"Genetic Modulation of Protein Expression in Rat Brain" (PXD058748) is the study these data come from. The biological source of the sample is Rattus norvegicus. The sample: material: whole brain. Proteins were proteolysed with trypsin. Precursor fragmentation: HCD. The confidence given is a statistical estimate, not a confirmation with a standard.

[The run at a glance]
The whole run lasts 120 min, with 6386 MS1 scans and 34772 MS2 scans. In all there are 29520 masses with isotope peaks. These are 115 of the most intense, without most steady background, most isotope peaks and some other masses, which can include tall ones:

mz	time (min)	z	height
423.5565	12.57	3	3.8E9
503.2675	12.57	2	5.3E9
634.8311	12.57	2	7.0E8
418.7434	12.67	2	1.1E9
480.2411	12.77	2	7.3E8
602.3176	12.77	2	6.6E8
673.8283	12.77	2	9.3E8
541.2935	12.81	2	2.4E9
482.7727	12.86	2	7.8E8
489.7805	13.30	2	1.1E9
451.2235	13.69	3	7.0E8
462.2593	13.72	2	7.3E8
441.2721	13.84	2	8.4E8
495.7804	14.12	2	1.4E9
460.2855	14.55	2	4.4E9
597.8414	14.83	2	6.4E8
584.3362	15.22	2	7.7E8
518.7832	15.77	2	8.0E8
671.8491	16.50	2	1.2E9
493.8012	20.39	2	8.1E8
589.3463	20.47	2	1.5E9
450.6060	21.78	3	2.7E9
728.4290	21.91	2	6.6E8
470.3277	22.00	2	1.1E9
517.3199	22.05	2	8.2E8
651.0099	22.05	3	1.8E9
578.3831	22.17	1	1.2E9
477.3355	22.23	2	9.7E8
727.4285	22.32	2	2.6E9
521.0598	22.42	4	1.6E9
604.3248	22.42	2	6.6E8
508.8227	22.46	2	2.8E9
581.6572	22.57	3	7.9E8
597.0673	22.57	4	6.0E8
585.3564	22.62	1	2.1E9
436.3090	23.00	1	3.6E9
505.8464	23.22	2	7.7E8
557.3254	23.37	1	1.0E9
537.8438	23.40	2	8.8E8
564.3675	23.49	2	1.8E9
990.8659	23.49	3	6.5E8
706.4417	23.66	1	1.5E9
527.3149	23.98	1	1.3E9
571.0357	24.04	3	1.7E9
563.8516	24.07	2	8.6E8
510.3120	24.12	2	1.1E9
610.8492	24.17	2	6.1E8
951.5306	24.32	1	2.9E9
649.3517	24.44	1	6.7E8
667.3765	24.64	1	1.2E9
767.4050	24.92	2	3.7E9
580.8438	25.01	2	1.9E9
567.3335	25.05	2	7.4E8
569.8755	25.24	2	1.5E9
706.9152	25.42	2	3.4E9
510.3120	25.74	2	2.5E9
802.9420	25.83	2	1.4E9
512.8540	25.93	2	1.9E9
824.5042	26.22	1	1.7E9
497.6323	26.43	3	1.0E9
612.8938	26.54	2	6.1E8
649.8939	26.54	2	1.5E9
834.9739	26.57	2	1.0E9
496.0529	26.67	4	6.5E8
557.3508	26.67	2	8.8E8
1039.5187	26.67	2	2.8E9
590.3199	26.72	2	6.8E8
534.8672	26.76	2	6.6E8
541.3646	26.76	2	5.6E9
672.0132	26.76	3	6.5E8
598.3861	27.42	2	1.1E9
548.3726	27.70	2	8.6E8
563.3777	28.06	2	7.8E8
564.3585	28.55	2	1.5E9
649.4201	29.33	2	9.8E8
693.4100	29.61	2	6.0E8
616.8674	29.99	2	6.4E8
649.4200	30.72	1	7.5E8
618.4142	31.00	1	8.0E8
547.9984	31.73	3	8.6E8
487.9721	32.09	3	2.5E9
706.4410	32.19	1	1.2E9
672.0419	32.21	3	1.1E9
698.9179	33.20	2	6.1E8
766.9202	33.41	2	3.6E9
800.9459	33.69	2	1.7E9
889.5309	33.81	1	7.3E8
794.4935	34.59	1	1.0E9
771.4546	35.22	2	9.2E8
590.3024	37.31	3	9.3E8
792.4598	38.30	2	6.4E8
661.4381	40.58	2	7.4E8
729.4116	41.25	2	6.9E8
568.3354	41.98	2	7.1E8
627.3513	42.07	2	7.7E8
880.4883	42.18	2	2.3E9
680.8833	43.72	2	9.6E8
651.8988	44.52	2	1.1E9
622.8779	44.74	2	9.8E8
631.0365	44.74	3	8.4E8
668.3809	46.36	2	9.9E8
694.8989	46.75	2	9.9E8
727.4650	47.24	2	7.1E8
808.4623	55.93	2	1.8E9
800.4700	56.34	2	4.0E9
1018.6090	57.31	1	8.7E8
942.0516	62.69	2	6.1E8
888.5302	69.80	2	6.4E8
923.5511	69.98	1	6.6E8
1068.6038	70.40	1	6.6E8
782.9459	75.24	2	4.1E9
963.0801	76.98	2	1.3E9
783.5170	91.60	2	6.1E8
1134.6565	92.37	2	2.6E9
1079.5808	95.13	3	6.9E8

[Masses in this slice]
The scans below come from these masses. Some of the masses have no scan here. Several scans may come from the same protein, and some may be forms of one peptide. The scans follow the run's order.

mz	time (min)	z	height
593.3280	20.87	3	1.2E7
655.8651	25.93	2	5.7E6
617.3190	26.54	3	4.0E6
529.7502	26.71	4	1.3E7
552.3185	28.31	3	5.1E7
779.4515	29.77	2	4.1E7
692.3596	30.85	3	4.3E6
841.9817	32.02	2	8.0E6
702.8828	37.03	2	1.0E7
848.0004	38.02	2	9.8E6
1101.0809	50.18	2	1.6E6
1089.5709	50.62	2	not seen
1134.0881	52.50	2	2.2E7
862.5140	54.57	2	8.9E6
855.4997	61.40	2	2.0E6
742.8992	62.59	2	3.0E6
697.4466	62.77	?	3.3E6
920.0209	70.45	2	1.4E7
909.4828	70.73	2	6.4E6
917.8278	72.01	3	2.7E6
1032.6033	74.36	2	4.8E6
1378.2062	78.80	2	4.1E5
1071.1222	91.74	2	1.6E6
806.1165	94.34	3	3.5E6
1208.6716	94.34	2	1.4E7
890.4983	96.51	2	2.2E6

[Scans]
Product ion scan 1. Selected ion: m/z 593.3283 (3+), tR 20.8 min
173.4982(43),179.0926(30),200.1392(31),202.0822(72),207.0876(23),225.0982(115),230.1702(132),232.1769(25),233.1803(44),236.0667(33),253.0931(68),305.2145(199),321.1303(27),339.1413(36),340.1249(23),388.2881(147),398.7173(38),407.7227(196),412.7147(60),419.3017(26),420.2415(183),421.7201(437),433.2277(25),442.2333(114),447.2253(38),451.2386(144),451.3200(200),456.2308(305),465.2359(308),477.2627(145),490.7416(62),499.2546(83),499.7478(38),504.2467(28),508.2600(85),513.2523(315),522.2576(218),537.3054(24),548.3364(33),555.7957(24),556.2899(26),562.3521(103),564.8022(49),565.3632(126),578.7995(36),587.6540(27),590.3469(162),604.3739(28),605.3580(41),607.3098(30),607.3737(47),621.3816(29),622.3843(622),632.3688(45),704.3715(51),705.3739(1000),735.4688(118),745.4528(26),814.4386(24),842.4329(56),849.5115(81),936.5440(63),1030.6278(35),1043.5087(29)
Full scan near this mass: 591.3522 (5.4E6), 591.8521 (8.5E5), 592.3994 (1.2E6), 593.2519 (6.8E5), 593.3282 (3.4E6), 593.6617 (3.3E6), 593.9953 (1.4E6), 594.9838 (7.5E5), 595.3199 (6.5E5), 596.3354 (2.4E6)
Shortlist: {"[TMTpro]-DGIDHSNIGNK[TMTpro]": "99%"}
From: RNA-binding protein 5 (Rbm5, B2GV05)
Explained peaks: 705.3739 is b4, 622.3843 is y3, 421.7201 is b5^2, 513.2523 is b7-H2O^2, 465.2359 is b6^2, 456.2308 is b6-H2O^2, 522.2576 is b7^2, 451.3200 is y1, 305.2145 is tag ion, 420.2415 is b1, 590.3469 is b3, 477.2627 is b2, 565.3632 is y2, 735.4688 is y4, 225.0982 is internal HS, 562.3521 is a3, 849.5115 is y5, 202.0822 is internal SN, 253.0931 is internal DH, 936.5440 is y6, 412.7147 is b5-H2O^2, 842.4329 is b5, 605.3580 is y3-NH3, 578.7995 is b8^2, 339.1413 is internal HSN, 548.3364 is y2-NH3, 607.3098 is b9^2, 1043.5087 is b7, 604.3739 is y3-H2O, 587.6540 is precursor-NH3^3, 321.1303 is internal HSN-H2O, 814.4386 is a5, 537.3054 is y7^2, 340.1249 is internal DHS, 207.0876 is internal HS-H2O

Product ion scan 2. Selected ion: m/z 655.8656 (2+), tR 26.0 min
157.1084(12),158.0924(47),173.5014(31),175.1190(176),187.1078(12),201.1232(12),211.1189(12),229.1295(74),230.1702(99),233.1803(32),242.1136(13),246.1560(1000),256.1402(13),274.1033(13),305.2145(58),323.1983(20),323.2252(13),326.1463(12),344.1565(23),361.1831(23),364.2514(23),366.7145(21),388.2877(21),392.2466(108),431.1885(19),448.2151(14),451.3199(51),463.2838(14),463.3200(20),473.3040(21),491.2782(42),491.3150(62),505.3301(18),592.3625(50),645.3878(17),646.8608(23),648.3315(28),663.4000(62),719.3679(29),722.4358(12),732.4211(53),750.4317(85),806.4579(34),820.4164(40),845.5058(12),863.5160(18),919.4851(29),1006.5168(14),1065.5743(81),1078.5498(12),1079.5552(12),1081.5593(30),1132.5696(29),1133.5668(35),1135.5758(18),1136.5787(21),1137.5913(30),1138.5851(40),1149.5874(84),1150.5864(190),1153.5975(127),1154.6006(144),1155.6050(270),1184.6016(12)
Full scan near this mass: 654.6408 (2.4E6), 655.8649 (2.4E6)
Shortlist: {"[TMTpro]-SVTASLSDAR": "99%"}
From: SEC24 homolog A, COPII coat complex component (Sec24a, D3ZZA8)
Explained peaks: 246.1560 is y2, 175.1190 is y1, 392.2466 is b1, 750.4317 is b5, 1065.5743 is b8, 229.1295 is y2-NH3, 663.4000 is b4, 491.3150 is b2, 305.2145 is tag ion, 732.4211 is b5-H2O, 592.3625 is b3, 158.0924 is y1-NH3, 820.4164 is y8, 919.4851 is y9, 719.3679 is y7, 648.3315 is y6, 364.2514 is a1, 646.8608 is precursor-H2O^2, 344.1565 is y3-NH3, 361.1831 is y3, 473.3040 is b2-H2O, 463.3200 is a2, 431.1885 is y4-NH3, 863.5160 is b6, 645.3878 is b4-H2O, 448.2151 is y4, 274.1033 is internal SDA, 201.1232 is internal VT, 845.5058 is b6-H2O, 157.1084 is y1-H2O, 722.4358 is a5

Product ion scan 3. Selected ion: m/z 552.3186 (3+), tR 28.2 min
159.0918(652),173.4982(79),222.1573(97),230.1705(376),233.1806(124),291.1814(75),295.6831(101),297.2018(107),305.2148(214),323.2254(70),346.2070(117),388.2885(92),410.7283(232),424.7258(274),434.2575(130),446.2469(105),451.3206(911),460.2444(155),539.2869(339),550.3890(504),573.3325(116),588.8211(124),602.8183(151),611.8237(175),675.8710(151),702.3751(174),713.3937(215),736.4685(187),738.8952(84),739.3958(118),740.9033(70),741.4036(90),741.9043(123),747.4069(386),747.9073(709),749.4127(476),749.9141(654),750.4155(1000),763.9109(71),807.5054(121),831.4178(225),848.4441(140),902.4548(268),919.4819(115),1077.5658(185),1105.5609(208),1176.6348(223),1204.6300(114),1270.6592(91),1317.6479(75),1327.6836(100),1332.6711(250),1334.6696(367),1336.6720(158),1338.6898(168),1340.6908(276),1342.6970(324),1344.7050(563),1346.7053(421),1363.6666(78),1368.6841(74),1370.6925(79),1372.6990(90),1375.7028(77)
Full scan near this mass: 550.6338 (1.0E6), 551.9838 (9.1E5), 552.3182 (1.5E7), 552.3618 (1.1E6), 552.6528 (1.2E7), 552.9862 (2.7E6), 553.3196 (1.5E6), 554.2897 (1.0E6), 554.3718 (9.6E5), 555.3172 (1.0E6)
Shortlist: {"[TMTpro]-EREEAWVK[TMTpro]": "99%"}
From: Serine/threonine-protein phosphatase 2A 56 kDa regulatory subunit (Ppp2r5c, A0A8I6A0C3)
Explained peaks: 451.3206 is y1, 159.0918 is immonium W, 550.3890 is y2, 424.7258 is b4^2, 902.4548 is b5-NH3, 831.4178 is b4-NH3, 1176.6348 is a7, 305.2148 is tag ion, 1105.5609 is b6, 736.4685 is y3, 1077.5658 is a6, 702.3751 is b3-NH3, 460.2444 is b5^2, 602.8183 is b7^2, 848.4441 is b4, 434.2575 is b1, 807.5054 is y4, 573.3325 is b2-NH3, 919.4819 is b5, 1204.6300 is b7, 295.6831 is b2^2

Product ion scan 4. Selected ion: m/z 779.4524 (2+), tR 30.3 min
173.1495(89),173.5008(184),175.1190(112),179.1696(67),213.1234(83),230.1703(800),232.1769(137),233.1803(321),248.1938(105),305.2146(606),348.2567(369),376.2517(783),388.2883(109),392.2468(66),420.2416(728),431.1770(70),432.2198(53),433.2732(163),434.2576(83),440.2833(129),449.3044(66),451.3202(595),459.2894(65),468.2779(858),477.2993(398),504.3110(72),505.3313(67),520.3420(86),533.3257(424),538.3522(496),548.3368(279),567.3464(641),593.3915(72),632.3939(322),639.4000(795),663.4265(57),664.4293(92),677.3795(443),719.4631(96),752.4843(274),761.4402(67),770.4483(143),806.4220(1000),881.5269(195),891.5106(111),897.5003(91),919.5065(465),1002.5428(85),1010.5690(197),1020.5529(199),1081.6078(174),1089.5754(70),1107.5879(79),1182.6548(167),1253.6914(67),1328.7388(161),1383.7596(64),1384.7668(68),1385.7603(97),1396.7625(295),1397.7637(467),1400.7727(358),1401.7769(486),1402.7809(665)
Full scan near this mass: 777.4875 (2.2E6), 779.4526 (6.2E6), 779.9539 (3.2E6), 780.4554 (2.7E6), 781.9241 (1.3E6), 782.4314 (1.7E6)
Shortlist: {"[TMTpro]-ATAEEITSK[TMTpro]": "99%"}
From: 2,4-dienoyl-CoA reductase [(3E)-enoyl-CoA-producing], mitochondrial (Decr1, Q64591)
Explained peaks: 806.4220 is b5, 639.4000 is y3, 376.2517 is b1, 305.2146 is tag ion, 451.3202 is y1, 538.3522 is y2, 919.5065 is b6, 677.3795 is b4, 477.2993 is b2, 348.2567 is a1, 548.3368 is b3, 752.4843 is y4, 1020.5529 is b7, 1010.5690 is y6, 881.5269 is y5, 1081.6078 is y7, 1182.6548 is y8, 770.4483 is precursor-H2O^2, 891.5106 is a6, 520.3420 is a3, 1002.5428 is b7-H2O, 1107.5879 is b8, 431.1770 is internal TAEE, 1089.5754 is b8-H2O, 449.3044 is a2, 459.2894 is b2-H2O

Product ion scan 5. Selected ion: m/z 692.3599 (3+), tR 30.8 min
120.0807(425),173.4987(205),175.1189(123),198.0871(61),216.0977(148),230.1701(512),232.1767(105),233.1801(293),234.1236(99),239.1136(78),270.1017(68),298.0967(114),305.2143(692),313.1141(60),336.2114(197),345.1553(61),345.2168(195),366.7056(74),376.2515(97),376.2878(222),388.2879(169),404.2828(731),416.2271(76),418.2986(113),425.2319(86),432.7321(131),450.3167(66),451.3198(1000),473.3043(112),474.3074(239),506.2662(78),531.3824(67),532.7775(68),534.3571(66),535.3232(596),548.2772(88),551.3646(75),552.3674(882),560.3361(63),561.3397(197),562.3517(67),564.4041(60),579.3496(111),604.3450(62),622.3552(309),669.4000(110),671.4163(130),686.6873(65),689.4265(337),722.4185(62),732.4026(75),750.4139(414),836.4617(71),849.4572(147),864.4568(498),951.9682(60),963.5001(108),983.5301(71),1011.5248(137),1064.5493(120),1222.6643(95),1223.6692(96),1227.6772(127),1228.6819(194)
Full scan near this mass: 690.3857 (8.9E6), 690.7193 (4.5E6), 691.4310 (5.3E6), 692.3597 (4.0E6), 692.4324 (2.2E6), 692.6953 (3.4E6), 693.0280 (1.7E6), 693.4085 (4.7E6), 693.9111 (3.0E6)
Shortlist: {"[TMTpro]-VMSQNFTNC[Carbamidomethyl]HTK[TMTpro]": "99%"}
From: Ras GTPase-activating protein-binding protein 1 (G3bp1, D3ZYS7)
Explained peaks: 451.3198 is y1, 552.3674 is y2, 404.2828 is b1, 305.2143 is tag ion, 535.3232 is b2, 864.4568 is b5, 120.0807 is immonium F, 750.4139 is b4, 689.4265 is y3, 622.3552 is b3, 376.2878 is a1, 336.2114 is y3-H2O^2, 345.2168 is y3^2, 216.0977 is internal SQ, 849.4572 is y4, 1011.5248 is b6, 671.4163 is y3-H2O, 1064.5493 is y6, 298.0967 is internal C[Carbamidomethyl]H, 963.5001 is y5, 425.2319 is y4^2, 239.1136 is internal HT, 416.2271 is y4-H2O^2, 732.4026 is b4-H2O, 983.5301 is a6, 836.4617 is a5, 270.1017 is internal C[Carbamidomethyl]H-CO, 532.7775 is y6^2, 534.3571 is y2-H2O, 686.6873 is precursor-NH3^3, 604.3450 is b3-H2O, 722.4185 is a4, 198.0871 is internal SQ-H2O

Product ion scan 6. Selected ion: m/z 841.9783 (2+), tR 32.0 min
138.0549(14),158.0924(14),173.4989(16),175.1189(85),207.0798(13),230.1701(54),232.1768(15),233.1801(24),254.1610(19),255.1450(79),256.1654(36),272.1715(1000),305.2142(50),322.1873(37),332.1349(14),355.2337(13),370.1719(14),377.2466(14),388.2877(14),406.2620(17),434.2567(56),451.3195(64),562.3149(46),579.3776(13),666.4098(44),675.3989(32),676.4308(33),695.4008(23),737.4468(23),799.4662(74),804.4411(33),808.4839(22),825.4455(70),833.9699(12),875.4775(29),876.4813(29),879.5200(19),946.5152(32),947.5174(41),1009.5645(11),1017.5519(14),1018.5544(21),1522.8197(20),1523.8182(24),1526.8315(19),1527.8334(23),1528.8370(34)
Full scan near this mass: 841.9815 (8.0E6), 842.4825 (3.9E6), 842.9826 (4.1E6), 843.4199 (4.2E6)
Shortlist: {"[TMTpro]-EQLEAAASQK[TMTpro]": "99%"}
From: Potassium voltage-gated channel subfamily KQT member 3 (Kcnq3, O88944)
Explained peaks: 451.3195 is y1, 434.2567 is b1, 305.2142 is tag ion, 562.3149 is b2, 666.4098 is y3, 804.4411 is b4, 675.3989 is b3, 946.5152 is b6, 876.4813 is b5 iso1, 875.4775 is b5, 737.4468 is y4, 808.4839 is y5, 879.5200 is y6, 406.2620 is a1, 1017.5519 is b7, 579.3776 is y2

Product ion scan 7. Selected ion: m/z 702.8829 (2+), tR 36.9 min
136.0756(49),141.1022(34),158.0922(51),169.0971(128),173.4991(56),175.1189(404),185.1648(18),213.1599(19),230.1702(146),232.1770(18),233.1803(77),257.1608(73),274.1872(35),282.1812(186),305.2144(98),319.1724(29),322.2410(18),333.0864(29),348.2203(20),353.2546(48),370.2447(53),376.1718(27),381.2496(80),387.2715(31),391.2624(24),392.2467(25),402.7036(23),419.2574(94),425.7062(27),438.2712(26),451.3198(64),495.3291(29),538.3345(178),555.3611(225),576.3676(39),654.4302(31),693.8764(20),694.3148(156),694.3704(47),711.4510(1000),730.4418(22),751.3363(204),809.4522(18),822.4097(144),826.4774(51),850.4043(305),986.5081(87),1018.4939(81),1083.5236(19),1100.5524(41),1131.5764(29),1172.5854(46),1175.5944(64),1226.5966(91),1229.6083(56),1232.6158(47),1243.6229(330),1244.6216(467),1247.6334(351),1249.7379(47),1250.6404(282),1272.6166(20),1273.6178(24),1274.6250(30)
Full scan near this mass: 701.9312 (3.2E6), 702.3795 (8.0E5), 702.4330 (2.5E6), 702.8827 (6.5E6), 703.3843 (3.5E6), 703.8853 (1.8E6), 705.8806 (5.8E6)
Shortlist: {"[TMTpro]-NC[Carbamidomethyl]DGVPALVR": "99%"}
From: Catenin delta 1 (Ctnnd1, A0ABK0LIE1)
Explained peaks: 711.4510 is y7, 175.1189 is y1, 850.4043 is b5, 555.3611 is y5, 751.3363 is b4, 282.1812 is internal PAL, 538.3345 is y5-NH3, 694.3148 is b3, 822.4097 is a5, 169.0971 is internal PA, 305.2144 is tag ion, 419.2574 is b1, 986.5081 is y9, 1018.4939 is b7, 381.2496 is internal VPAL, 257.1608 is y2-NH3, 370.2447 is y3-NH3, 826.4774 is y8, 158.0922 is y1-NH3, 694.3704 is precursor-NH3^2, 274.1872 is y2, 141.1022 is internal PA-CO, 387.2715 is y3, 654.4302 is y6, 333.0864 is internal C[Carbamidomethyl]DG, 1131.5764 is b8, 391.2624 is a1, 693.8764 is precursor-H2O^2, 213.1599 is internal LV, 185.1648 is internal LV-CO, 809.4522 is y8-NH3

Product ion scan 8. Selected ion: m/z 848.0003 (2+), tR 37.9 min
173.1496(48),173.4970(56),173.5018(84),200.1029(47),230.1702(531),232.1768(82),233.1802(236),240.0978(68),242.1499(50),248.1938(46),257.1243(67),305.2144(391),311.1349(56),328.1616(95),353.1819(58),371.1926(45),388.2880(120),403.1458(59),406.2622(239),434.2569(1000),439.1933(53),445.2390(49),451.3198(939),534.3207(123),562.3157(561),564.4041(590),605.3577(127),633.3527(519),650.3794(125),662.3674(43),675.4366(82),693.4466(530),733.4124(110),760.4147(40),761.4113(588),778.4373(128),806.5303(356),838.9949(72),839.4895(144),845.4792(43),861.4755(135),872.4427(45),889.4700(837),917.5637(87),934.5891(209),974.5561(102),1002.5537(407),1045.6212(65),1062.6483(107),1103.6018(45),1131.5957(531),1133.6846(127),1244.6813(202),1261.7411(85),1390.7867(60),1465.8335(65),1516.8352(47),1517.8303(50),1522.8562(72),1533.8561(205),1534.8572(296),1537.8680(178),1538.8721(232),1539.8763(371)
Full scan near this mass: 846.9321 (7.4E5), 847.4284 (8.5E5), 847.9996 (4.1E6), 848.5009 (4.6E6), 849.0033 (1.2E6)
Shortlist: {"[TMTpro]-EQAQQIELK[TMTpro]": "99%"}
From: Presequence protease, mitochondrial (Pitrm1, A0A0G2K6D5)
Explained peaks: 434.2569 is b1, 451.3198 is y1, 889.4700 is b5, 564.4041 is y2, 761.4113 is b4, 562.3157 is b2, 1131.5957 is b7, 693.4466 is y3, 633.3527 is b3, 1002.5537 is b6, 305.2144 is tag ion, 806.5303 is y4, 406.2622 is a1, 934.5891 is y5, 1244.6813 is b8, 839.4895 is precursor-NH3^2, 861.4755 is a5, 605.3577 is a3, 1133.6846 is y7, 534.3207 is a2, 733.4124 is a4, 1062.6483 is y6, 974.5561 is a6, 328.1616 is internal QAQ, 917.5637 is y5-NH3, 1261.7411 is y8, 675.4366 is y3-H2O, 838.9949 is precursor-H2O^2, 257.1243 is internal QQ, 1045.6212 is y6-NH3, 353.1819 is internal QIE-H2O, 242.1499 is internal QI, 200.1029 is internal QA, 1103.6018 is a7, 371.1926 is internal QIE, 872.4427 is b5-NH3

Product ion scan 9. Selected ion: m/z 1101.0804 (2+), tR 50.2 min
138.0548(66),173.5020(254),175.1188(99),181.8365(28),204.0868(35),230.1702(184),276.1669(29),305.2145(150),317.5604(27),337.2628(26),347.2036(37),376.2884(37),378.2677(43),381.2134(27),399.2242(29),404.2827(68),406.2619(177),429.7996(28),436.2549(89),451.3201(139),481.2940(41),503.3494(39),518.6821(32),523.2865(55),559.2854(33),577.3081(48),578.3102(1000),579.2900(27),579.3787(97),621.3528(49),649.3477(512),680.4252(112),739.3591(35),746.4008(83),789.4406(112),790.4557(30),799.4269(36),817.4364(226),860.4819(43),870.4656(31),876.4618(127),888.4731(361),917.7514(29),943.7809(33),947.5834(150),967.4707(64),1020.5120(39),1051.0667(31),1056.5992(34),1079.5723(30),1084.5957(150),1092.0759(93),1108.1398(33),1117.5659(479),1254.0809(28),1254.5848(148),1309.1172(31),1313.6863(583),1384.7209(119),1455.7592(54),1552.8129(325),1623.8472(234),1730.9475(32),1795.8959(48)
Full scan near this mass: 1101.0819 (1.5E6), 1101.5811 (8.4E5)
Shortlist: {"[TMTpro]-TGDAPAAPVPGSPSITMATR": "99%"}
From: Serine/threonine-protein phosphatase 4 regulatory subunit 1 (Ppp4r1, Q8VI02)
Explained peaks: 578.3102 is b3, 1313.6863 is y13, 649.3477 is b4, 1117.5659 is y11, 888.4731 is b7, 1552.8129 is y16, 1623.8472 is y17, 817.4364 is b6, 406.2619 is b1, 1084.5957 is b9, 305.2145 is tag ion, 876.4618 is y8, 1384.7209 is y14, 789.4406 is a6, 175.1188 is y1, 1092.0759 is precursor-H2O^2, 436.2549 is internal PAAPV, 746.4008 is b5, 1455.7592 is y15, 621.3528 is a4, 1795.8959 is y19, 860.4819 is a7, 378.2677 is a1, 1020.5120 is y10, 347.2036 is y3, 799.4269 is b6-H2O, 1056.5992 is a9, 559.2854 is y11^2, 870.4656 is b7-H2O, 276.1669 is y2, 399.2242 is internal PSIT, 579.2900 is y5

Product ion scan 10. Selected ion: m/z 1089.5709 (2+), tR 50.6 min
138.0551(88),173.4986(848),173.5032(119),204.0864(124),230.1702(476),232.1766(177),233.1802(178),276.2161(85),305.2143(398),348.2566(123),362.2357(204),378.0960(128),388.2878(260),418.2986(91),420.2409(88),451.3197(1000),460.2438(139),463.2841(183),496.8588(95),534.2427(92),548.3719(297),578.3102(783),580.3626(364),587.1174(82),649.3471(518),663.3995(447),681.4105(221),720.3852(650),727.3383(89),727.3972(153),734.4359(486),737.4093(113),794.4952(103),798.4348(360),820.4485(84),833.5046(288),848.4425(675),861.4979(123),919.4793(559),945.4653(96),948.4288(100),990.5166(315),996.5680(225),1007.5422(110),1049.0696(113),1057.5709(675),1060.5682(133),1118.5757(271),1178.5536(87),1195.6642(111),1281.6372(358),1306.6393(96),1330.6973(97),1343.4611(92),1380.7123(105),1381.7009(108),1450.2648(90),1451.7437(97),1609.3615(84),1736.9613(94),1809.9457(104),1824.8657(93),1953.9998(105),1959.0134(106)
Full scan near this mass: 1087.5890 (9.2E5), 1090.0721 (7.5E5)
Shortlist: {"[TMTpro]-GTDAAQAAQYVAM[Oxidation]EK[TMTpro]": "99%"}
From: Enhancer trap locus 4 (Etl4, A0A8I6GEH8)
Explained peaks: 451.3197 is y1, 578.3102 is b3, 848.4425 is b6, 1057.5709 is precursor-CH4SO^2, 720.3852 is b5, 919.4793 is b7, 649.3471 is b4, 734.4359 is y4-CH4SO, 663.3995 is y3-CH4SO, 305.2143 is tag ion, 580.3626 is y2, 798.4348 is y4, 1281.6372 is b10, 990.5166 is b8, 833.5046 is y5-CH4SO, 1118.5757 is b9, 996.5680 is y6-CH4SO, 362.2357 is b1, 463.2841 is b2, 727.3972 is y3, 1060.5682 is y6, 1195.6642 is y8-CH4SO, 1380.7123 is b11, 1330.6973 is y9, 1451.7437 is b12, 820.4485 is a6

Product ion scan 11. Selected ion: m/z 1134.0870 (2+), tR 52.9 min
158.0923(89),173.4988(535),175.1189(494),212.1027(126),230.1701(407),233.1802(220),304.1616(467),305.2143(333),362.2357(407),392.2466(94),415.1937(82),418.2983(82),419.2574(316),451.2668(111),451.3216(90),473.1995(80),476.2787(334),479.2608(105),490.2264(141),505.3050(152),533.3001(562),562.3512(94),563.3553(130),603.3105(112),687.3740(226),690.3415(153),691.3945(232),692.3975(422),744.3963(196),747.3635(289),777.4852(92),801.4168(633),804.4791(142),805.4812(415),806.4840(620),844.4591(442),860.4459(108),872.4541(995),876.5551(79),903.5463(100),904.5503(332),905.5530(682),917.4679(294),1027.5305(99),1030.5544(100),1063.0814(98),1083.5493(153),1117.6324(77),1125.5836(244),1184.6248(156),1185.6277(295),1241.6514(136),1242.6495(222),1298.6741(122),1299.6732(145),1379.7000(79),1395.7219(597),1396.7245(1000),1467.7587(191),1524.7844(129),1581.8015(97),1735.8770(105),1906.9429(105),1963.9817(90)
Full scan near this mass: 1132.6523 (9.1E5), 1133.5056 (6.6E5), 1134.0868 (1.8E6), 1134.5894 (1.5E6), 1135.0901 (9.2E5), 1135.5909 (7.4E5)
Shortlist: {"[TMTpro]-GGGGPGGGAPGGPGLGLGSLGEER": "99%"}
From: Neuroligin-2 (Nlgn2, Q62888)
Explained peaks: 1396.7245 is y15 iso1, 872.4541 is b9, 801.4168 is b8, 1395.7219 is y15, 533.3001 is b4, 175.1189 is y1, 304.1616 is y2, 844.4591 is a9, 362.2357 is b1, 476.2787 is b3, 305.2143 is tag ion, 419.2574 is b2, 917.4679 is y9, 747.3635 is y7, 1125.5836 is precursor-NH3^2, 687.3740 is b6, 744.3963 is b7, 1184.6248 is y12, 690.3415 is y6, 1083.5493 is b12, 505.3050 is a4, 1299.6732 is y14 iso1, 490.2264 is y4, 1241.6514 is y13, 212.1027 is internal GGP, 1298.6741 is y14, 603.3105 is y5, 860.4459 is y8, 479.2608 is internal PGGPGL, 1030.5544 is y10, 158.0923 is y1-NH3, 415.1937 is y3-H2O, 473.1995 is y4-NH3

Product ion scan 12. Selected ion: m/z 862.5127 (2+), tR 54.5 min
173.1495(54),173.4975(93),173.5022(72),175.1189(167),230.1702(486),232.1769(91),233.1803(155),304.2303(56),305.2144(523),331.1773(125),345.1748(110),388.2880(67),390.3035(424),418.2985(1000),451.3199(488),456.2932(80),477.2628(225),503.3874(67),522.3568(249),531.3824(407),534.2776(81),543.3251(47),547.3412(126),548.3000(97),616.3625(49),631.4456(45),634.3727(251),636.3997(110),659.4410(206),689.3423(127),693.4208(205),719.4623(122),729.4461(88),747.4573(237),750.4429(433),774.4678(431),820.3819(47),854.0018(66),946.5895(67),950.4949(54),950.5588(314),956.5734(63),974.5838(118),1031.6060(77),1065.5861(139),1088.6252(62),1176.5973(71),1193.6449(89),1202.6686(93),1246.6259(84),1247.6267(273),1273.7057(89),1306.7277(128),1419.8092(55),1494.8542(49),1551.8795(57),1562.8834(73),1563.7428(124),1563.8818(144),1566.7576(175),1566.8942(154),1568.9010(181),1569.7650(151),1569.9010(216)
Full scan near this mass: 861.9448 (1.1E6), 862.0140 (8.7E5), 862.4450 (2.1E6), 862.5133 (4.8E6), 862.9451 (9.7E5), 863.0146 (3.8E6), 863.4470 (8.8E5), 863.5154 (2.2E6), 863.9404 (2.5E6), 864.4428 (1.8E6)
Shortlist: {"[TMTpro]-LLQDSLGGNAK[TMTpro]": "99%"}
From: Kinesin-like protein KIF3C (Kif3c, O55165)
Explained peaks: 418.2985 is b1, 305.2144 is tag ion, 451.3199 is y1, 750.4429 is y5, 774.4678 is b4, 390.3035 is a1, 531.3824 is b2, 950.5588 is y7, 522.3568 is y2, 659.4410 is b3, 693.4208 is y4, 1065.5861 is y8, 1306.7277 is y10, 974.5838 is b6, 636.3997 is y3, 1202.6686 is b9, 1193.6449 is y9, 1273.7057 is b10, 1031.6060 is b7, 946.5895 is a6, 503.3874 is a2, 854.0018 is precursor-NH3^2, 956.5734 is b6-H2O, 1088.6252 is b8, 631.4456 is a3
Probably mixed in: [TMTpro]-GDAPEC[Carbamidomethyl]FVSPLAR (2+, m/z 861.94): 175.1189 is y1, 456.2932 is y4, 477.2628 is b2, 543.3251 is y5, 548.3000 is b3, 1246.6259 is y11

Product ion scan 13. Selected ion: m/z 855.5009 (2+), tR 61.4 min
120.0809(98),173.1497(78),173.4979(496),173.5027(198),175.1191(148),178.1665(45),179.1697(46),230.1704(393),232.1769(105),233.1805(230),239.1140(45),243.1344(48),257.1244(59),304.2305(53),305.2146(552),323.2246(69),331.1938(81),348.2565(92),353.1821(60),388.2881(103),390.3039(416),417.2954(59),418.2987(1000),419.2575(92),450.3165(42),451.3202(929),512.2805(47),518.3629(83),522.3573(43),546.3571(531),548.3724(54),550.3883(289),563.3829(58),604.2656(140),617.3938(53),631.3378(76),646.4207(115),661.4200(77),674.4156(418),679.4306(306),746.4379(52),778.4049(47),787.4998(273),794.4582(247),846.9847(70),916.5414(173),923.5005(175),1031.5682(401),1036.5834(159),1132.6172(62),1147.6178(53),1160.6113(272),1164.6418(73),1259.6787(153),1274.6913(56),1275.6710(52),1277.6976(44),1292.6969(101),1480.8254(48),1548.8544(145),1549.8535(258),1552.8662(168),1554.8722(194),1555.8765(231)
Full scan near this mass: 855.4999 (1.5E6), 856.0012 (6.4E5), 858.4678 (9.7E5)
Shortlist: {"[TMTpro]-IQQLEDEVK[TMTpro]": "99%"}
From: Serine/threonine-protein kinase SMG1 (Smg1, A0A8I6GK52)
Explained peaks: 418.2987 is b1, 451.3202 is y1, 305.2146 is tag ion, 546.3571 is b2, 674.4156 is b3, 390.3039 is a1, 1031.5682 is b6, 679.4306 is y3, 550.3883 is y2, 787.4998 is b4, 1160.6113 is b7, 794.4582 is y4, 923.5005 is y5, 916.5414 is b5, 1036.5834 is y6, 1259.6787 is b8, 646.4207 is a3, 1292.6969 is y8, 518.3629 is a2, 661.4200 is y3-H2O, 1164.6418 is y7, 846.9847 is precursor-NH3^2, 1132.6172 is a7, 257.1244 is internal QQ, 1274.6913 is y8-H2O, 1147.6178 is y7-NH3, 1275.6710 is y8-NH3, 243.1344 is internal LE

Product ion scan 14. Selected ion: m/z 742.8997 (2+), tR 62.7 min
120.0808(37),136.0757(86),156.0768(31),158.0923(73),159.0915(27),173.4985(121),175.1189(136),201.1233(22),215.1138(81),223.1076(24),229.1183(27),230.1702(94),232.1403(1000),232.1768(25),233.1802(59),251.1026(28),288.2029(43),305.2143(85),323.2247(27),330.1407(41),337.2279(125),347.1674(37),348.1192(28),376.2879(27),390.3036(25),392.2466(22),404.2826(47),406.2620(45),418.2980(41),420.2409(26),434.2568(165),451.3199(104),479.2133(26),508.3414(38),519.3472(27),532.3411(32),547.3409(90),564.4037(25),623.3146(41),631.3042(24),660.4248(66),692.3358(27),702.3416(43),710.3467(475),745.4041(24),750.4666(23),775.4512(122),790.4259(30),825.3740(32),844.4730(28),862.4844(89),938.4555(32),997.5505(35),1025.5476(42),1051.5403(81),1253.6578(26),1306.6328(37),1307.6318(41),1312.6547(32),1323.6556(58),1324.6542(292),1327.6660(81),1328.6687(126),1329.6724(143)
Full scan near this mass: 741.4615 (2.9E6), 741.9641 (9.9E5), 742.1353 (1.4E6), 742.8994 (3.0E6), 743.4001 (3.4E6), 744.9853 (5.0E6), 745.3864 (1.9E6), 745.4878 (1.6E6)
Shortlist: {"[TMTpro]-ELLDSYIDGR": "99%"}
From: Prothrombin (F2, P18292)
Explained peaks: 232.1403 is y2, 710.3467 is y6, 434.2568 is b1, 175.1189 is y1, 775.4512 is b4, 547.3409 is b2, 862.4844 is b5, 136.0757 is immonium Y, 305.2143 is tag ion, 1051.5403 is y9, 215.1138 is y2-NH3, 158.0923 is y1-NH3, 660.4248 is b3, 406.2620 is a1, 1025.5476 is b6, 623.3146 is y5, 330.1407 is y3-NH3, 347.1674 is y3, 997.5505 is a6, 938.4555 is y8, 825.3740 is y7, 844.4730 is b5-H2O, 251.1026 is internal SY, 229.1183 is internal LD, 692.3358 is y6-H2O, 519.3472 is a2, 1253.6578 is b8, 479.2133 is internal LDSY, 223.1076 is internal SY-CO, 201.1233 is internal LD-CO

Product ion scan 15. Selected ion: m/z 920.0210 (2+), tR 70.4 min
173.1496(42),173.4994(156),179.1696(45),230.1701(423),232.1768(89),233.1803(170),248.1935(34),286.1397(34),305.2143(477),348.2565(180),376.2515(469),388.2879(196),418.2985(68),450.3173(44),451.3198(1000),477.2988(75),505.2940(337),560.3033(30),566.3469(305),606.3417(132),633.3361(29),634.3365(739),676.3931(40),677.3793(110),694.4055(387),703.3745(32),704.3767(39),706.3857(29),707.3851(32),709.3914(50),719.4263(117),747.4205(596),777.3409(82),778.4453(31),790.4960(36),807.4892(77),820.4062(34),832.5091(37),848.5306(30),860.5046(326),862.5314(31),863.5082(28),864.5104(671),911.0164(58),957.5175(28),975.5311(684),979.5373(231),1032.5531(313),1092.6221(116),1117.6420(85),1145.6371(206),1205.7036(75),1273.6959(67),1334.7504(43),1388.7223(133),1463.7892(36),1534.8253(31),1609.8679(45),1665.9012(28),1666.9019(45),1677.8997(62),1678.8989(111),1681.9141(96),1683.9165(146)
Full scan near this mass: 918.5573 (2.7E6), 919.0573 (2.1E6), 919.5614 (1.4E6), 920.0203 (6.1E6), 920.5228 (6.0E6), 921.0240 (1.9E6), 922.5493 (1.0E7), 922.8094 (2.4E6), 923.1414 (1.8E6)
Shortlist: {"[TMTpro]-AEELLDGIQDK[TMTpro]": "99%"}
From: N-acetylneuraminate lyase (Npl, Q66H59)
Explained peaks: 451.3198 is y1, 634.3365 is b3, 975.5311 is b6, 864.5104 is y5, 747.4205 is b4, 305.2143 is tag ion, 376.2515 is b1, 694.4055 is y3, 505.2940 is b2, 860.5046 is b5, 1032.5531 is b7, 566.3469 is y2, 979.5373 is y6, 1145.6371 is b8, 348.2565 is a1, 1388.7223 is b10, 606.3417 is a3, 719.4263 is a4, 1092.6221 is y7, 677.3793 is y3-NH3, 1117.6420 is a8, 807.4892 is y4, 1205.7036 is y8, 477.2988 is a2, 1273.6959 is b9, 911.0164 is precursor-H2O^2, 1334.7504 is y9, 676.3931 is y3-H2O, 832.5091 is a5, 1463.7892 is y10, 286.1397 is internal LDG, 957.5175 is b6-H2O

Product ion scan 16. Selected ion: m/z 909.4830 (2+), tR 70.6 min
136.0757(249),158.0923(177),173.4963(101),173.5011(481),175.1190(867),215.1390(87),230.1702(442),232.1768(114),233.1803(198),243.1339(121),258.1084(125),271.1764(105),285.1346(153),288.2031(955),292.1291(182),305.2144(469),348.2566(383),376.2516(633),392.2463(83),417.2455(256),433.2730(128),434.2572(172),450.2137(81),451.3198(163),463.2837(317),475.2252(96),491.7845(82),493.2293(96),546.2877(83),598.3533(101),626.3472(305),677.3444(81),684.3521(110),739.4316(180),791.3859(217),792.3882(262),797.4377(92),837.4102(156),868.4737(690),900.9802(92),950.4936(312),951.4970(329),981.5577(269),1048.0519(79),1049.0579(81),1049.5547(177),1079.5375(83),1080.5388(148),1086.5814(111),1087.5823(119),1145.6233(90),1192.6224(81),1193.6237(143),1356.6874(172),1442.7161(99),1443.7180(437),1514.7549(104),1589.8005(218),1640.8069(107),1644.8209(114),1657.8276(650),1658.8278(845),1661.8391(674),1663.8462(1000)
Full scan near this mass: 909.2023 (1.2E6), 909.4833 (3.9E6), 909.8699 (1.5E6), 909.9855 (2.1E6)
Shortlist: {"[TMTpro]-ASYLEIYQEEIR": "99%"}
From: Kinesin-like protein KIF3C (Kif3c, O55165)
Explained peaks: 288.2031 is y2, 175.1190 is y1, 868.4737 is b5, 376.2516 is b1, 305.2144 is tag ion, 348.2566 is a1, 951.4970 is y7 iso1, 463.2837 is b2, 950.4936 is y7, 626.3472 is b3, 981.5577 is b6, 417.2455 is y3, 136.0757 is immonium Y, 739.4316 is b4, 158.0923 is y1-NH3, 837.4102 is y6, 271.1764 is y2-NH3, 598.3533 is a3, 1442.7161 is y11, 493.2293 is internal SYLE, 1079.5375 is y8, 546.2877 is y4, 1192.6224 is y9

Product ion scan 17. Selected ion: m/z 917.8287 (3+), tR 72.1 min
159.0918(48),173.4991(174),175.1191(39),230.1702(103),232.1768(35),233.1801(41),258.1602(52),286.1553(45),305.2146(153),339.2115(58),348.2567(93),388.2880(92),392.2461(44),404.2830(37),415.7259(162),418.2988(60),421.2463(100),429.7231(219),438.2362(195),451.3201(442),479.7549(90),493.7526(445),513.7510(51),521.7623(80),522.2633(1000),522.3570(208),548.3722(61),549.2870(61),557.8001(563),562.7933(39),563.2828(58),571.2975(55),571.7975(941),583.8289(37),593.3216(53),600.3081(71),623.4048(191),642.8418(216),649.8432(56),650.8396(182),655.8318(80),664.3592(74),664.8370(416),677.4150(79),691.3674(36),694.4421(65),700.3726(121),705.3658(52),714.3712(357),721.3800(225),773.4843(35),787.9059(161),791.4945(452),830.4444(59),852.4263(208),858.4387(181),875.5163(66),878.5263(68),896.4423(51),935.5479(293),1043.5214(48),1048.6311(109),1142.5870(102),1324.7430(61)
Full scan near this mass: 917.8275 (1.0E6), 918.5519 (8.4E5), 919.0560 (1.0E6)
Shortlist: {"[TMTpro]-SSNAGHQGVWVFEIGSPATAK[TMTpro]": "99%"}
From: Nidogen 1 (Nid1, F1LM84)
Explained peaks: 522.2633 is b8^2, 571.7975 is b9^2, 791.4945 is y5, 493.7526 is b7^2, 451.3201 is y1, 664.8370 is b10^2, 714.3712 is b11^2, 935.5479 is y7, 721.3800 is b5, 429.7231 is b6^2, 522.3570 is y2, 852.4263 is b13^2, 623.4048 is y3, 858.4387 is b6, 787.9059 is b12^2, 305.2146 is tag ion, 1048.6311 is y8, 1142.5870 is b9, 655.8318 is b10-H2O^2, 677.4150 is y4-NH3, 664.3592 is b4, 878.5263 is y6, 694.4421 is y4, 1324.7430 is y10, 830.4444 is a6, 563.2828 is b9-NH3^2, 339.2115 is y4-NH3^2, 593.3216 is b3, 705.3658 is b11-H2O^2, 258.1602 is internal VW-CO, 513.7510 is b8-NH3^2, 1043.5214 is b8, 159.0918 is immonium W, 286.1553 is internal VW, 392.2461 is b1, 562.7933 is b9-H2O^2, 773.4843 is y5-H2O

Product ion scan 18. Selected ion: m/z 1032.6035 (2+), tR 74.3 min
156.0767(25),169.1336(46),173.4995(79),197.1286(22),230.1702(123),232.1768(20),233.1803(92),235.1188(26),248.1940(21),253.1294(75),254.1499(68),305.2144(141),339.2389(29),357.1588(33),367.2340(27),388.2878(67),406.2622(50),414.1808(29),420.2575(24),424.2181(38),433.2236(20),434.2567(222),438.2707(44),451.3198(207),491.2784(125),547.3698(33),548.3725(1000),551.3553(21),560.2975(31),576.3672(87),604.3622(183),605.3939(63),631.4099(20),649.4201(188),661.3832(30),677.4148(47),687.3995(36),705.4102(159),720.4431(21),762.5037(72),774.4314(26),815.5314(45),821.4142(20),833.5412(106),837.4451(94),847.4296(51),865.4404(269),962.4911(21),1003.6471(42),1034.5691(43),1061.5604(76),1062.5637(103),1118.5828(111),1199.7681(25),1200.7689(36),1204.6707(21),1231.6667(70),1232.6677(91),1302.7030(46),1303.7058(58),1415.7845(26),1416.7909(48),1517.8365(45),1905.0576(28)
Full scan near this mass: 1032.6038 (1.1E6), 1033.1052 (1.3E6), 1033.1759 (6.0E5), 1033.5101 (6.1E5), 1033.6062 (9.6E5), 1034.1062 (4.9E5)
Shortlist: {"[TMTpro]-EGLTC[Carbamidomethyl]PVGIALTPK[TMTpro]": "99%"}
From: E3 ubiquitin-protein ligase TRIM32 (Trim32, Q66H79)
Explained peaks: 548.3725 is y2, 865.4404 is b5, 434.2567 is b1, 451.3198 is y1, 649.4201 is y3, 604.3622 is b3, 705.4102 is b4, 305.2144 is tag ion, 491.2784 is b2, 1118.5828 is b8, 833.5412 is y5, 837.4451 is a5, 1232.6677 is b9 iso1, 576.3672 is a3, 1061.5604 is b7, 762.5037 is y4, 1231.6667 is b9, 254.1499 is internal PVG, 1303.7058 is b10 iso1, 847.4296 is b5-H2O, 406.2622 is a1, 677.4148 is a4, 169.1336 is internal PV-CO, 1302.7030 is b10, 815.5314 is y5-H2O, 438.2707 is internal PVGIA, 1003.6471 is y7, 687.3995 is b4-H2O, 1200.7689 is y9 iso1, 357.1588 is internal C[Carbamidomethyl]PV, 414.1808 is internal C[Carbamidomethyl]PVG, 367.2340 is internal PVGI, 1415.7845 is b11, 1199.7681 is y9, 197.1286 is internal PV, 551.3553 is internal PVGIAL, 962.4911 is b6, 631.4099 is y3-H2O

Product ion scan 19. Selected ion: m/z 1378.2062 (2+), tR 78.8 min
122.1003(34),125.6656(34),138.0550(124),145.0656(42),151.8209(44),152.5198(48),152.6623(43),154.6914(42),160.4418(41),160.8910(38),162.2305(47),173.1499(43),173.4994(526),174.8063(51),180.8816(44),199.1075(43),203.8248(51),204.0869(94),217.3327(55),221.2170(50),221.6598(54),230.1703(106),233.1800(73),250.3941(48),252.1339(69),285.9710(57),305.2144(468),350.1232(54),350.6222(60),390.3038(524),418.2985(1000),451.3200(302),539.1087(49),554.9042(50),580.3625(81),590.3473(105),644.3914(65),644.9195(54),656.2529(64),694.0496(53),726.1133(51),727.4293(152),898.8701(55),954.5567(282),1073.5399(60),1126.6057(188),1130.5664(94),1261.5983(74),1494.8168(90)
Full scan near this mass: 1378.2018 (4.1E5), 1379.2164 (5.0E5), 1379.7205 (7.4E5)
Shortlist: {"[TMTpro]-IPENEADGMPATVGDGGLFEK[TMTpro]": "99%"}
From: Ciliary neurotrophic factor (Cntf, P20294)
Explained peaks: 418.2985 is b1, 390.3038 is a1, 305.2144 is tag ion, 451.3200 is y1, 954.5567 is y6, 1126.6057 is y8, 727.4293 is y3, 1130.5664 is b8, 1494.8168 is y12, 580.3625 is y2, 1261.5983 is b9, 644.3914 is b3, 656.2529 is internal PENEAD, 1073.5399 is b7

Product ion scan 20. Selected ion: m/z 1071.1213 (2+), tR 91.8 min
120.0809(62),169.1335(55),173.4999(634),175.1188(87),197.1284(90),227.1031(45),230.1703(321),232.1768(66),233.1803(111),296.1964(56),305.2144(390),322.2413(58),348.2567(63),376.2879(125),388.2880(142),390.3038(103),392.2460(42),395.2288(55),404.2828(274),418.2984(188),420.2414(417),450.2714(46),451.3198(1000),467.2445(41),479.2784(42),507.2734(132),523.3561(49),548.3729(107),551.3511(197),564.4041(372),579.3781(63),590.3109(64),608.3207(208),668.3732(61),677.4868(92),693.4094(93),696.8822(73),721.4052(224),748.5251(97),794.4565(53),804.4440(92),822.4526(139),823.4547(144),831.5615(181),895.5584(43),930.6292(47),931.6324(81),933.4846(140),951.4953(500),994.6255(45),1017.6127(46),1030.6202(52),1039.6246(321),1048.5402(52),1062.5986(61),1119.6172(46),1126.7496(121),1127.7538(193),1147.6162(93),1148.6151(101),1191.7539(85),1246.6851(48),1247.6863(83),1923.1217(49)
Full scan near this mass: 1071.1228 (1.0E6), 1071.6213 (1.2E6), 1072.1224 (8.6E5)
Shortlist: {"[TMTpro]-DSTLTEPVVM[Oxidation]ALLK[TMTpro]": "99%"}
From: Serine/threonine-protein phosphatase 2A 56 kDa regulatory subunit (Ppp2r5c, A0A8I6A0C3)
Explained peaks: 451.3198 is y1, 951.4953 is b6, 420.2414 is b1, 305.2144 is tag ion, 564.4041 is y2, 721.4052 is b4, 608.3207 is b3, 831.5615 is y5-CH4SO, 823.4547 is b5 iso1, 933.4846 is b6-H2O, 822.4526 is b5, 507.2734 is b2, 1126.7496 is y8-CH4SO, 1148.6151 is b8 iso1, 748.5251 is y4, 1147.6162 is b8, 693.4094 is a4, 804.4440 is b5-H2O, 677.4868 is y3, 197.1284 is internal PV, 590.3109 is b3-H2O, 296.1964 is internal PVV, 169.1335 is internal PV-CO, 794.4565 is a5, 1048.5402 is b7, 1246.6851 is b9, 930.6292 is y6-CH4SO, 1119.6172 is a8, 994.6255 is y6, 227.1031 is internal EP, 895.5584 is y5, 392.2460 is a1, 479.2784 is a2

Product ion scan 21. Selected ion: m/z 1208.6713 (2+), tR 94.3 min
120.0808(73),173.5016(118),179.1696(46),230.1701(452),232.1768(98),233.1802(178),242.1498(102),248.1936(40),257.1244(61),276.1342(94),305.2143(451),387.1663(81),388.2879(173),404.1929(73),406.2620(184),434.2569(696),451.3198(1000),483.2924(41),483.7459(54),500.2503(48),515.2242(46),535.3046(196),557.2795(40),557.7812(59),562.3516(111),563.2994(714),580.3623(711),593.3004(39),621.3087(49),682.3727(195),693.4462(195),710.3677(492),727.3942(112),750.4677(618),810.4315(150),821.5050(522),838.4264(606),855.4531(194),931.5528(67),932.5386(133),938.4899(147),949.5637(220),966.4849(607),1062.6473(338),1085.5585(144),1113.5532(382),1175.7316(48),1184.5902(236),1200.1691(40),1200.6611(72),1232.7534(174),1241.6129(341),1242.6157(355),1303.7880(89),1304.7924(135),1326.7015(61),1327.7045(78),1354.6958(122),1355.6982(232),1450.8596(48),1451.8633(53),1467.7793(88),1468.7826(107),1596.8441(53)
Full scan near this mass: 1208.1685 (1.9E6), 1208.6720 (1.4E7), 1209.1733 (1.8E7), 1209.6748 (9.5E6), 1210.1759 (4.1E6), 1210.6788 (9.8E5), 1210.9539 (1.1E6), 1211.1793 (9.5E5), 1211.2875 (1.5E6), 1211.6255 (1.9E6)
Shortlist: {"[TMTpro]-EEFQQFAGILQAGIEK[TMTpro]": "99%"}
From: Quinone oxidoreductase (Cryz, Q6AYT0)
Explained peaks: 451.3198 is y1, 563.2994 is b2, 580.3623 is y2, 434.2569 is b1, 750.4677 is y4, 966.4849 is b5, 838.4264 is b4, 821.5050 is y5, 710.3677 is b3, 305.2143 is tag ion, 1113.5532 is b6, 1242.6157 is b8 iso1, 1241.6129 is b8, 1062.6473 is y7, 1184.5902 is b7, 949.5637 is y6, 535.3046 is a2, 693.4462 is y3, 682.3727 is a3, 406.2620 is a1, 1232.7534 is y9, 810.4315 is a4, 938.4899 is a5, 1085.5585 is a6, 1304.7924 is y10 iso1, 932.5386 is y6-NH3, 1354.6958 is b9, 562.3516 is y2-H2O, 1468.7826 is b10 iso1, 242.1498 is internal LQ, 276.1342 is internal FQ, 1303.7880 is y10, 1467.7793 is b10, 1327.7045 is a9 iso1, 404.1929 is internal FQQ, 120.0808 is immonium F, 1200.6611 is precursor-NH3^2 iso1, 931.5528 is y6-H2O, 1326.7015 is a9, 257.1244 is internal QQ, 1451.8633 is y11 iso1, 1450.8596 is y11, 1175.7316 is y8, 1200.1691 is precursor-NH3^2

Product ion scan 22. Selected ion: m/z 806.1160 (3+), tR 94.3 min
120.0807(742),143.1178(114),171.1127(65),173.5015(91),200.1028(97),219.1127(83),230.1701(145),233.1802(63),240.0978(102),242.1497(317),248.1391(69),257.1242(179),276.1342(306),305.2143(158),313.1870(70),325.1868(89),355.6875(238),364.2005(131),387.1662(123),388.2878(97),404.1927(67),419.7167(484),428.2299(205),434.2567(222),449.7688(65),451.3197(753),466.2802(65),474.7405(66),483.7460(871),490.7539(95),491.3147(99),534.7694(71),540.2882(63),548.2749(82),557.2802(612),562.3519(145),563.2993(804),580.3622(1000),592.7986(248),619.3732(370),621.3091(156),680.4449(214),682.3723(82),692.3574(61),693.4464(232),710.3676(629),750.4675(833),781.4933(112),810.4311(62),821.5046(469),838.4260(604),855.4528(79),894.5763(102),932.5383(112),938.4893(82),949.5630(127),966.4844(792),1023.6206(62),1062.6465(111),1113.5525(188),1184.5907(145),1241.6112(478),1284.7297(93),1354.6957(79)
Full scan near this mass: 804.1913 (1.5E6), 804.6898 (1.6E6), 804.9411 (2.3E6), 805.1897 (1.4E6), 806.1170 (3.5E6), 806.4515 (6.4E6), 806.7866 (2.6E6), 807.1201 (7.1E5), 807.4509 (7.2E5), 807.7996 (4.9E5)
The same neutral mass as scan 21, in a different charge state and at about the same time. Shared peaks include scan 21's b9, y1, y2, y3, y4, y5, y6 and y7.
Shortlist: {"[TMTpro]-EEFQQFAGILQAGIEK[TMTpro]": "99%"}
From: Quinone oxidoreductase (Cryz, Q6AYT0)
Explained peaks: 580.3622 is y2, 750.4675 is y4, 563.2993 is b2, 966.4844 is b5, 451.3197 is y1, 120.0807 is immonium F, 710.3676 is b3, 838.4260 is b4, 1241.6112 is b8, 821.5046 is y5, 242.1497 is internal LQ, 276.1342 is internal FQ, 693.4464 is y3, 434.2567 is b1, 1113.5525 is b6, 257.1242 is internal QQ, 305.2143 is tag ion, 562.3519 is y2-H2O, 1184.5907 is b7, 949.5630 is y6, 143.1178 is internal GI-CO, 932.5383 is y6-NH3, 1062.6465 is y7, 200.1028 is internal QA, 219.1127 is internal FA, 682.3723 is a3, 938.4893 is a5, 1354.6957 is b9, 313.1870 is internal LQA, 248.1391 is internal FQ-CO, 404.1927 is internal FQQ, 171.1127 is internal GI, 466.2802 is y6-H2O^2, 810.4311 is a4, 692.3574 is b3-H2O

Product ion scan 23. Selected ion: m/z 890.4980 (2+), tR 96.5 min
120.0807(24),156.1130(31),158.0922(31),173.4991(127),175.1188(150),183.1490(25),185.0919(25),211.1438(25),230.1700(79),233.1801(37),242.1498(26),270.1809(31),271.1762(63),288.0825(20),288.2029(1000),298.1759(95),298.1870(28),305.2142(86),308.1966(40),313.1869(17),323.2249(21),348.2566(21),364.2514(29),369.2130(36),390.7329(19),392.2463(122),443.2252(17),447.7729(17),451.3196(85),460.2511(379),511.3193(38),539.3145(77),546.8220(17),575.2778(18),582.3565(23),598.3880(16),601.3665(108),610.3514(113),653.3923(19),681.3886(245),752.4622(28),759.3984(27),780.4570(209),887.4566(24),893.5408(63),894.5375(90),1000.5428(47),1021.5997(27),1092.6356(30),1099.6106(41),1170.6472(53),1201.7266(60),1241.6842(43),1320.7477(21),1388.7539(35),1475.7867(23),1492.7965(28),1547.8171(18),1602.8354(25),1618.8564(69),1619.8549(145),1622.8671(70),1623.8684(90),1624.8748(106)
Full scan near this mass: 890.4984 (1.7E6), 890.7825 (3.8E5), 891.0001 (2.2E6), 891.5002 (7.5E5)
Shortlist: {"[TMTpro]-SFAAVIQALDGDIR": "99%"}
From: Squalene synthase (Fdft1, Q02769)
Explained peaks: 288.2029 is y2, 460.2511 is y4, 681.3886 is b4, 780.4570 is b5, 175.1188 is y1, 392.2463 is b1, 610.3514 is b3, 305.2142 is tag ion, 539.3145 is b2, 271.1762 is y2-NH3, 893.5408 is b6, 1170.6472 is y11, 1000.5428 is y9, 1241.6842 is y12, 1099.6106 is y10, 511.3193 is a2, 1388.7539 is y13, 158.0922 is y1-NH3, 1092.6356 is b8, 364.2514 is a1, 1492.7965 is b12, 752.4622 is a5, 1021.5997 is b7, 759.3984 is y7, 242.1498 is internal IQ, 120.0807 is immonium F, 887.4566 is y8, 582.3565 is a3, 1320.7477 is b10, 288.0825 is internal DGD, 653.3923 is a4, 575.2778 is y5, 313.1869 is internal IQA, 443.2252 is y4-NH3

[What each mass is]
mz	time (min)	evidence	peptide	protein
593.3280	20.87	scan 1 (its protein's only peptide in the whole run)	[TMTpro]-DGIDHSNIGNK[TMTpro]	Rbm5 (rests on one peptide)
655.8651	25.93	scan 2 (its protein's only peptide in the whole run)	[TMTpro]-SVTASLSDAR	Sec24a (rests on one peptide)
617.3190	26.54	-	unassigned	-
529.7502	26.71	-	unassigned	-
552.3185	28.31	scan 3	[TMTpro]-EREEAWVK[TMTpro]	Ppp2r5c
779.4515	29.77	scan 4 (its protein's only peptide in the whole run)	[TMTpro]-ATAEEITSK[TMTpro]	Decr1 (rests on one peptide)
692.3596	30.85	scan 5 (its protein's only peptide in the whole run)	[TMTpro]-VMSQNFTNC[Carbamidomethyl]HTK[TMTpro]	G3bp1 (rests on one peptide)
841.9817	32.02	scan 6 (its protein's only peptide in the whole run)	[TMTpro]-EQLEAAASQK[TMTpro]	Kcnq3 (rests on one peptide)
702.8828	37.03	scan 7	[TMTpro]-NC[Carbamidomethyl]DGVPALVR	Ctnnd1
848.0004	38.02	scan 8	[TMTpro]-EQAQQIELK[TMTpro]	Pitrm1
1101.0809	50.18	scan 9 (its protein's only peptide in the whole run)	[TMTpro]-TGDAPAAPVPGSPSITMATR	Ppp4r1 (rests on one peptide)
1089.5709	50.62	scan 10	[TMTpro]-GTDAAQAAQYVAM[Oxidation]EK[TMTpro]	Etl4
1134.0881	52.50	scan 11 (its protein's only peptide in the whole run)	[TMTpro]-GGGGPGGGAPGGPGLGLGSLGEER	Nlgn2 (rests on one peptide)
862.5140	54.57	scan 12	[TMTpro]-LLQDSLGGNAK[TMTpro]	Kif3c
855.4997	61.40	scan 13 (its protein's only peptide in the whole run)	[TMTpro]-IQQLEDEVK[TMTpro]	Smg1 (rests on one peptide)
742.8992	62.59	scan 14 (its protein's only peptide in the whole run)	[TMTpro]-ELLDSYIDGR	F2 (rests on one peptide)
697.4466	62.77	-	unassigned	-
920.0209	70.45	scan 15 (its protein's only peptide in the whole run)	[TMTpro]-AEELLDGIQDK[TMTpro]	Npl (rests on one peptide)
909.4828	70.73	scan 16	[TMTpro]-ASYLEIYQEEIR	Kif3c
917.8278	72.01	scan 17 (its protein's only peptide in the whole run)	[TMTpro]-SSNAGHQGVWVFEIGSPATAK[TMTpro]	Nid1 (rests on one peptide)
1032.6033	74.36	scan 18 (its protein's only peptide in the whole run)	[TMTpro]-EGLTC[Carbamidomethyl]PVGIALTPK[TMTpro]	Trim32 (rests on one peptide)
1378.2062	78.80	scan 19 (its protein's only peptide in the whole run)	[TMTpro]-IPENEADGMPATVGDGGLFEK[TMTpro]	Cntf (rests on one peptide)
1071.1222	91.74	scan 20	[TMTpro]-DSTLTEPVVM[Oxidation]ALLK[TMTpro]	Ppp2r5c
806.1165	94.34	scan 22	[TMTpro]-EEFQQFAGILQAGIEK[TMTpro]	Cryz
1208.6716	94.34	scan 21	[TMTpro]-EEFQQFAGILQAGIEK[TMTpro]	Cryz
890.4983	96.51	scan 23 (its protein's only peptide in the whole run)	[TMTpro]-SFAAVIQALDGDIR	Fdft1 (rests on one peptide)

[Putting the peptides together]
- Scans 3 and 20: 2 peptides of Serine/threonine-protein phosphatase 2A 56 kDa regulatory subunit (Ppp2r5c, A0A8I6A0C3). These scans cover residues 278-291 and 425-432 of its 524 residues.
- Scans 12 and 16: 2 peptides of Kinesin-like protein KIF3C (Kif3c, O55165). These scans cover residues 143-154 and 327-337 of its 796 residues.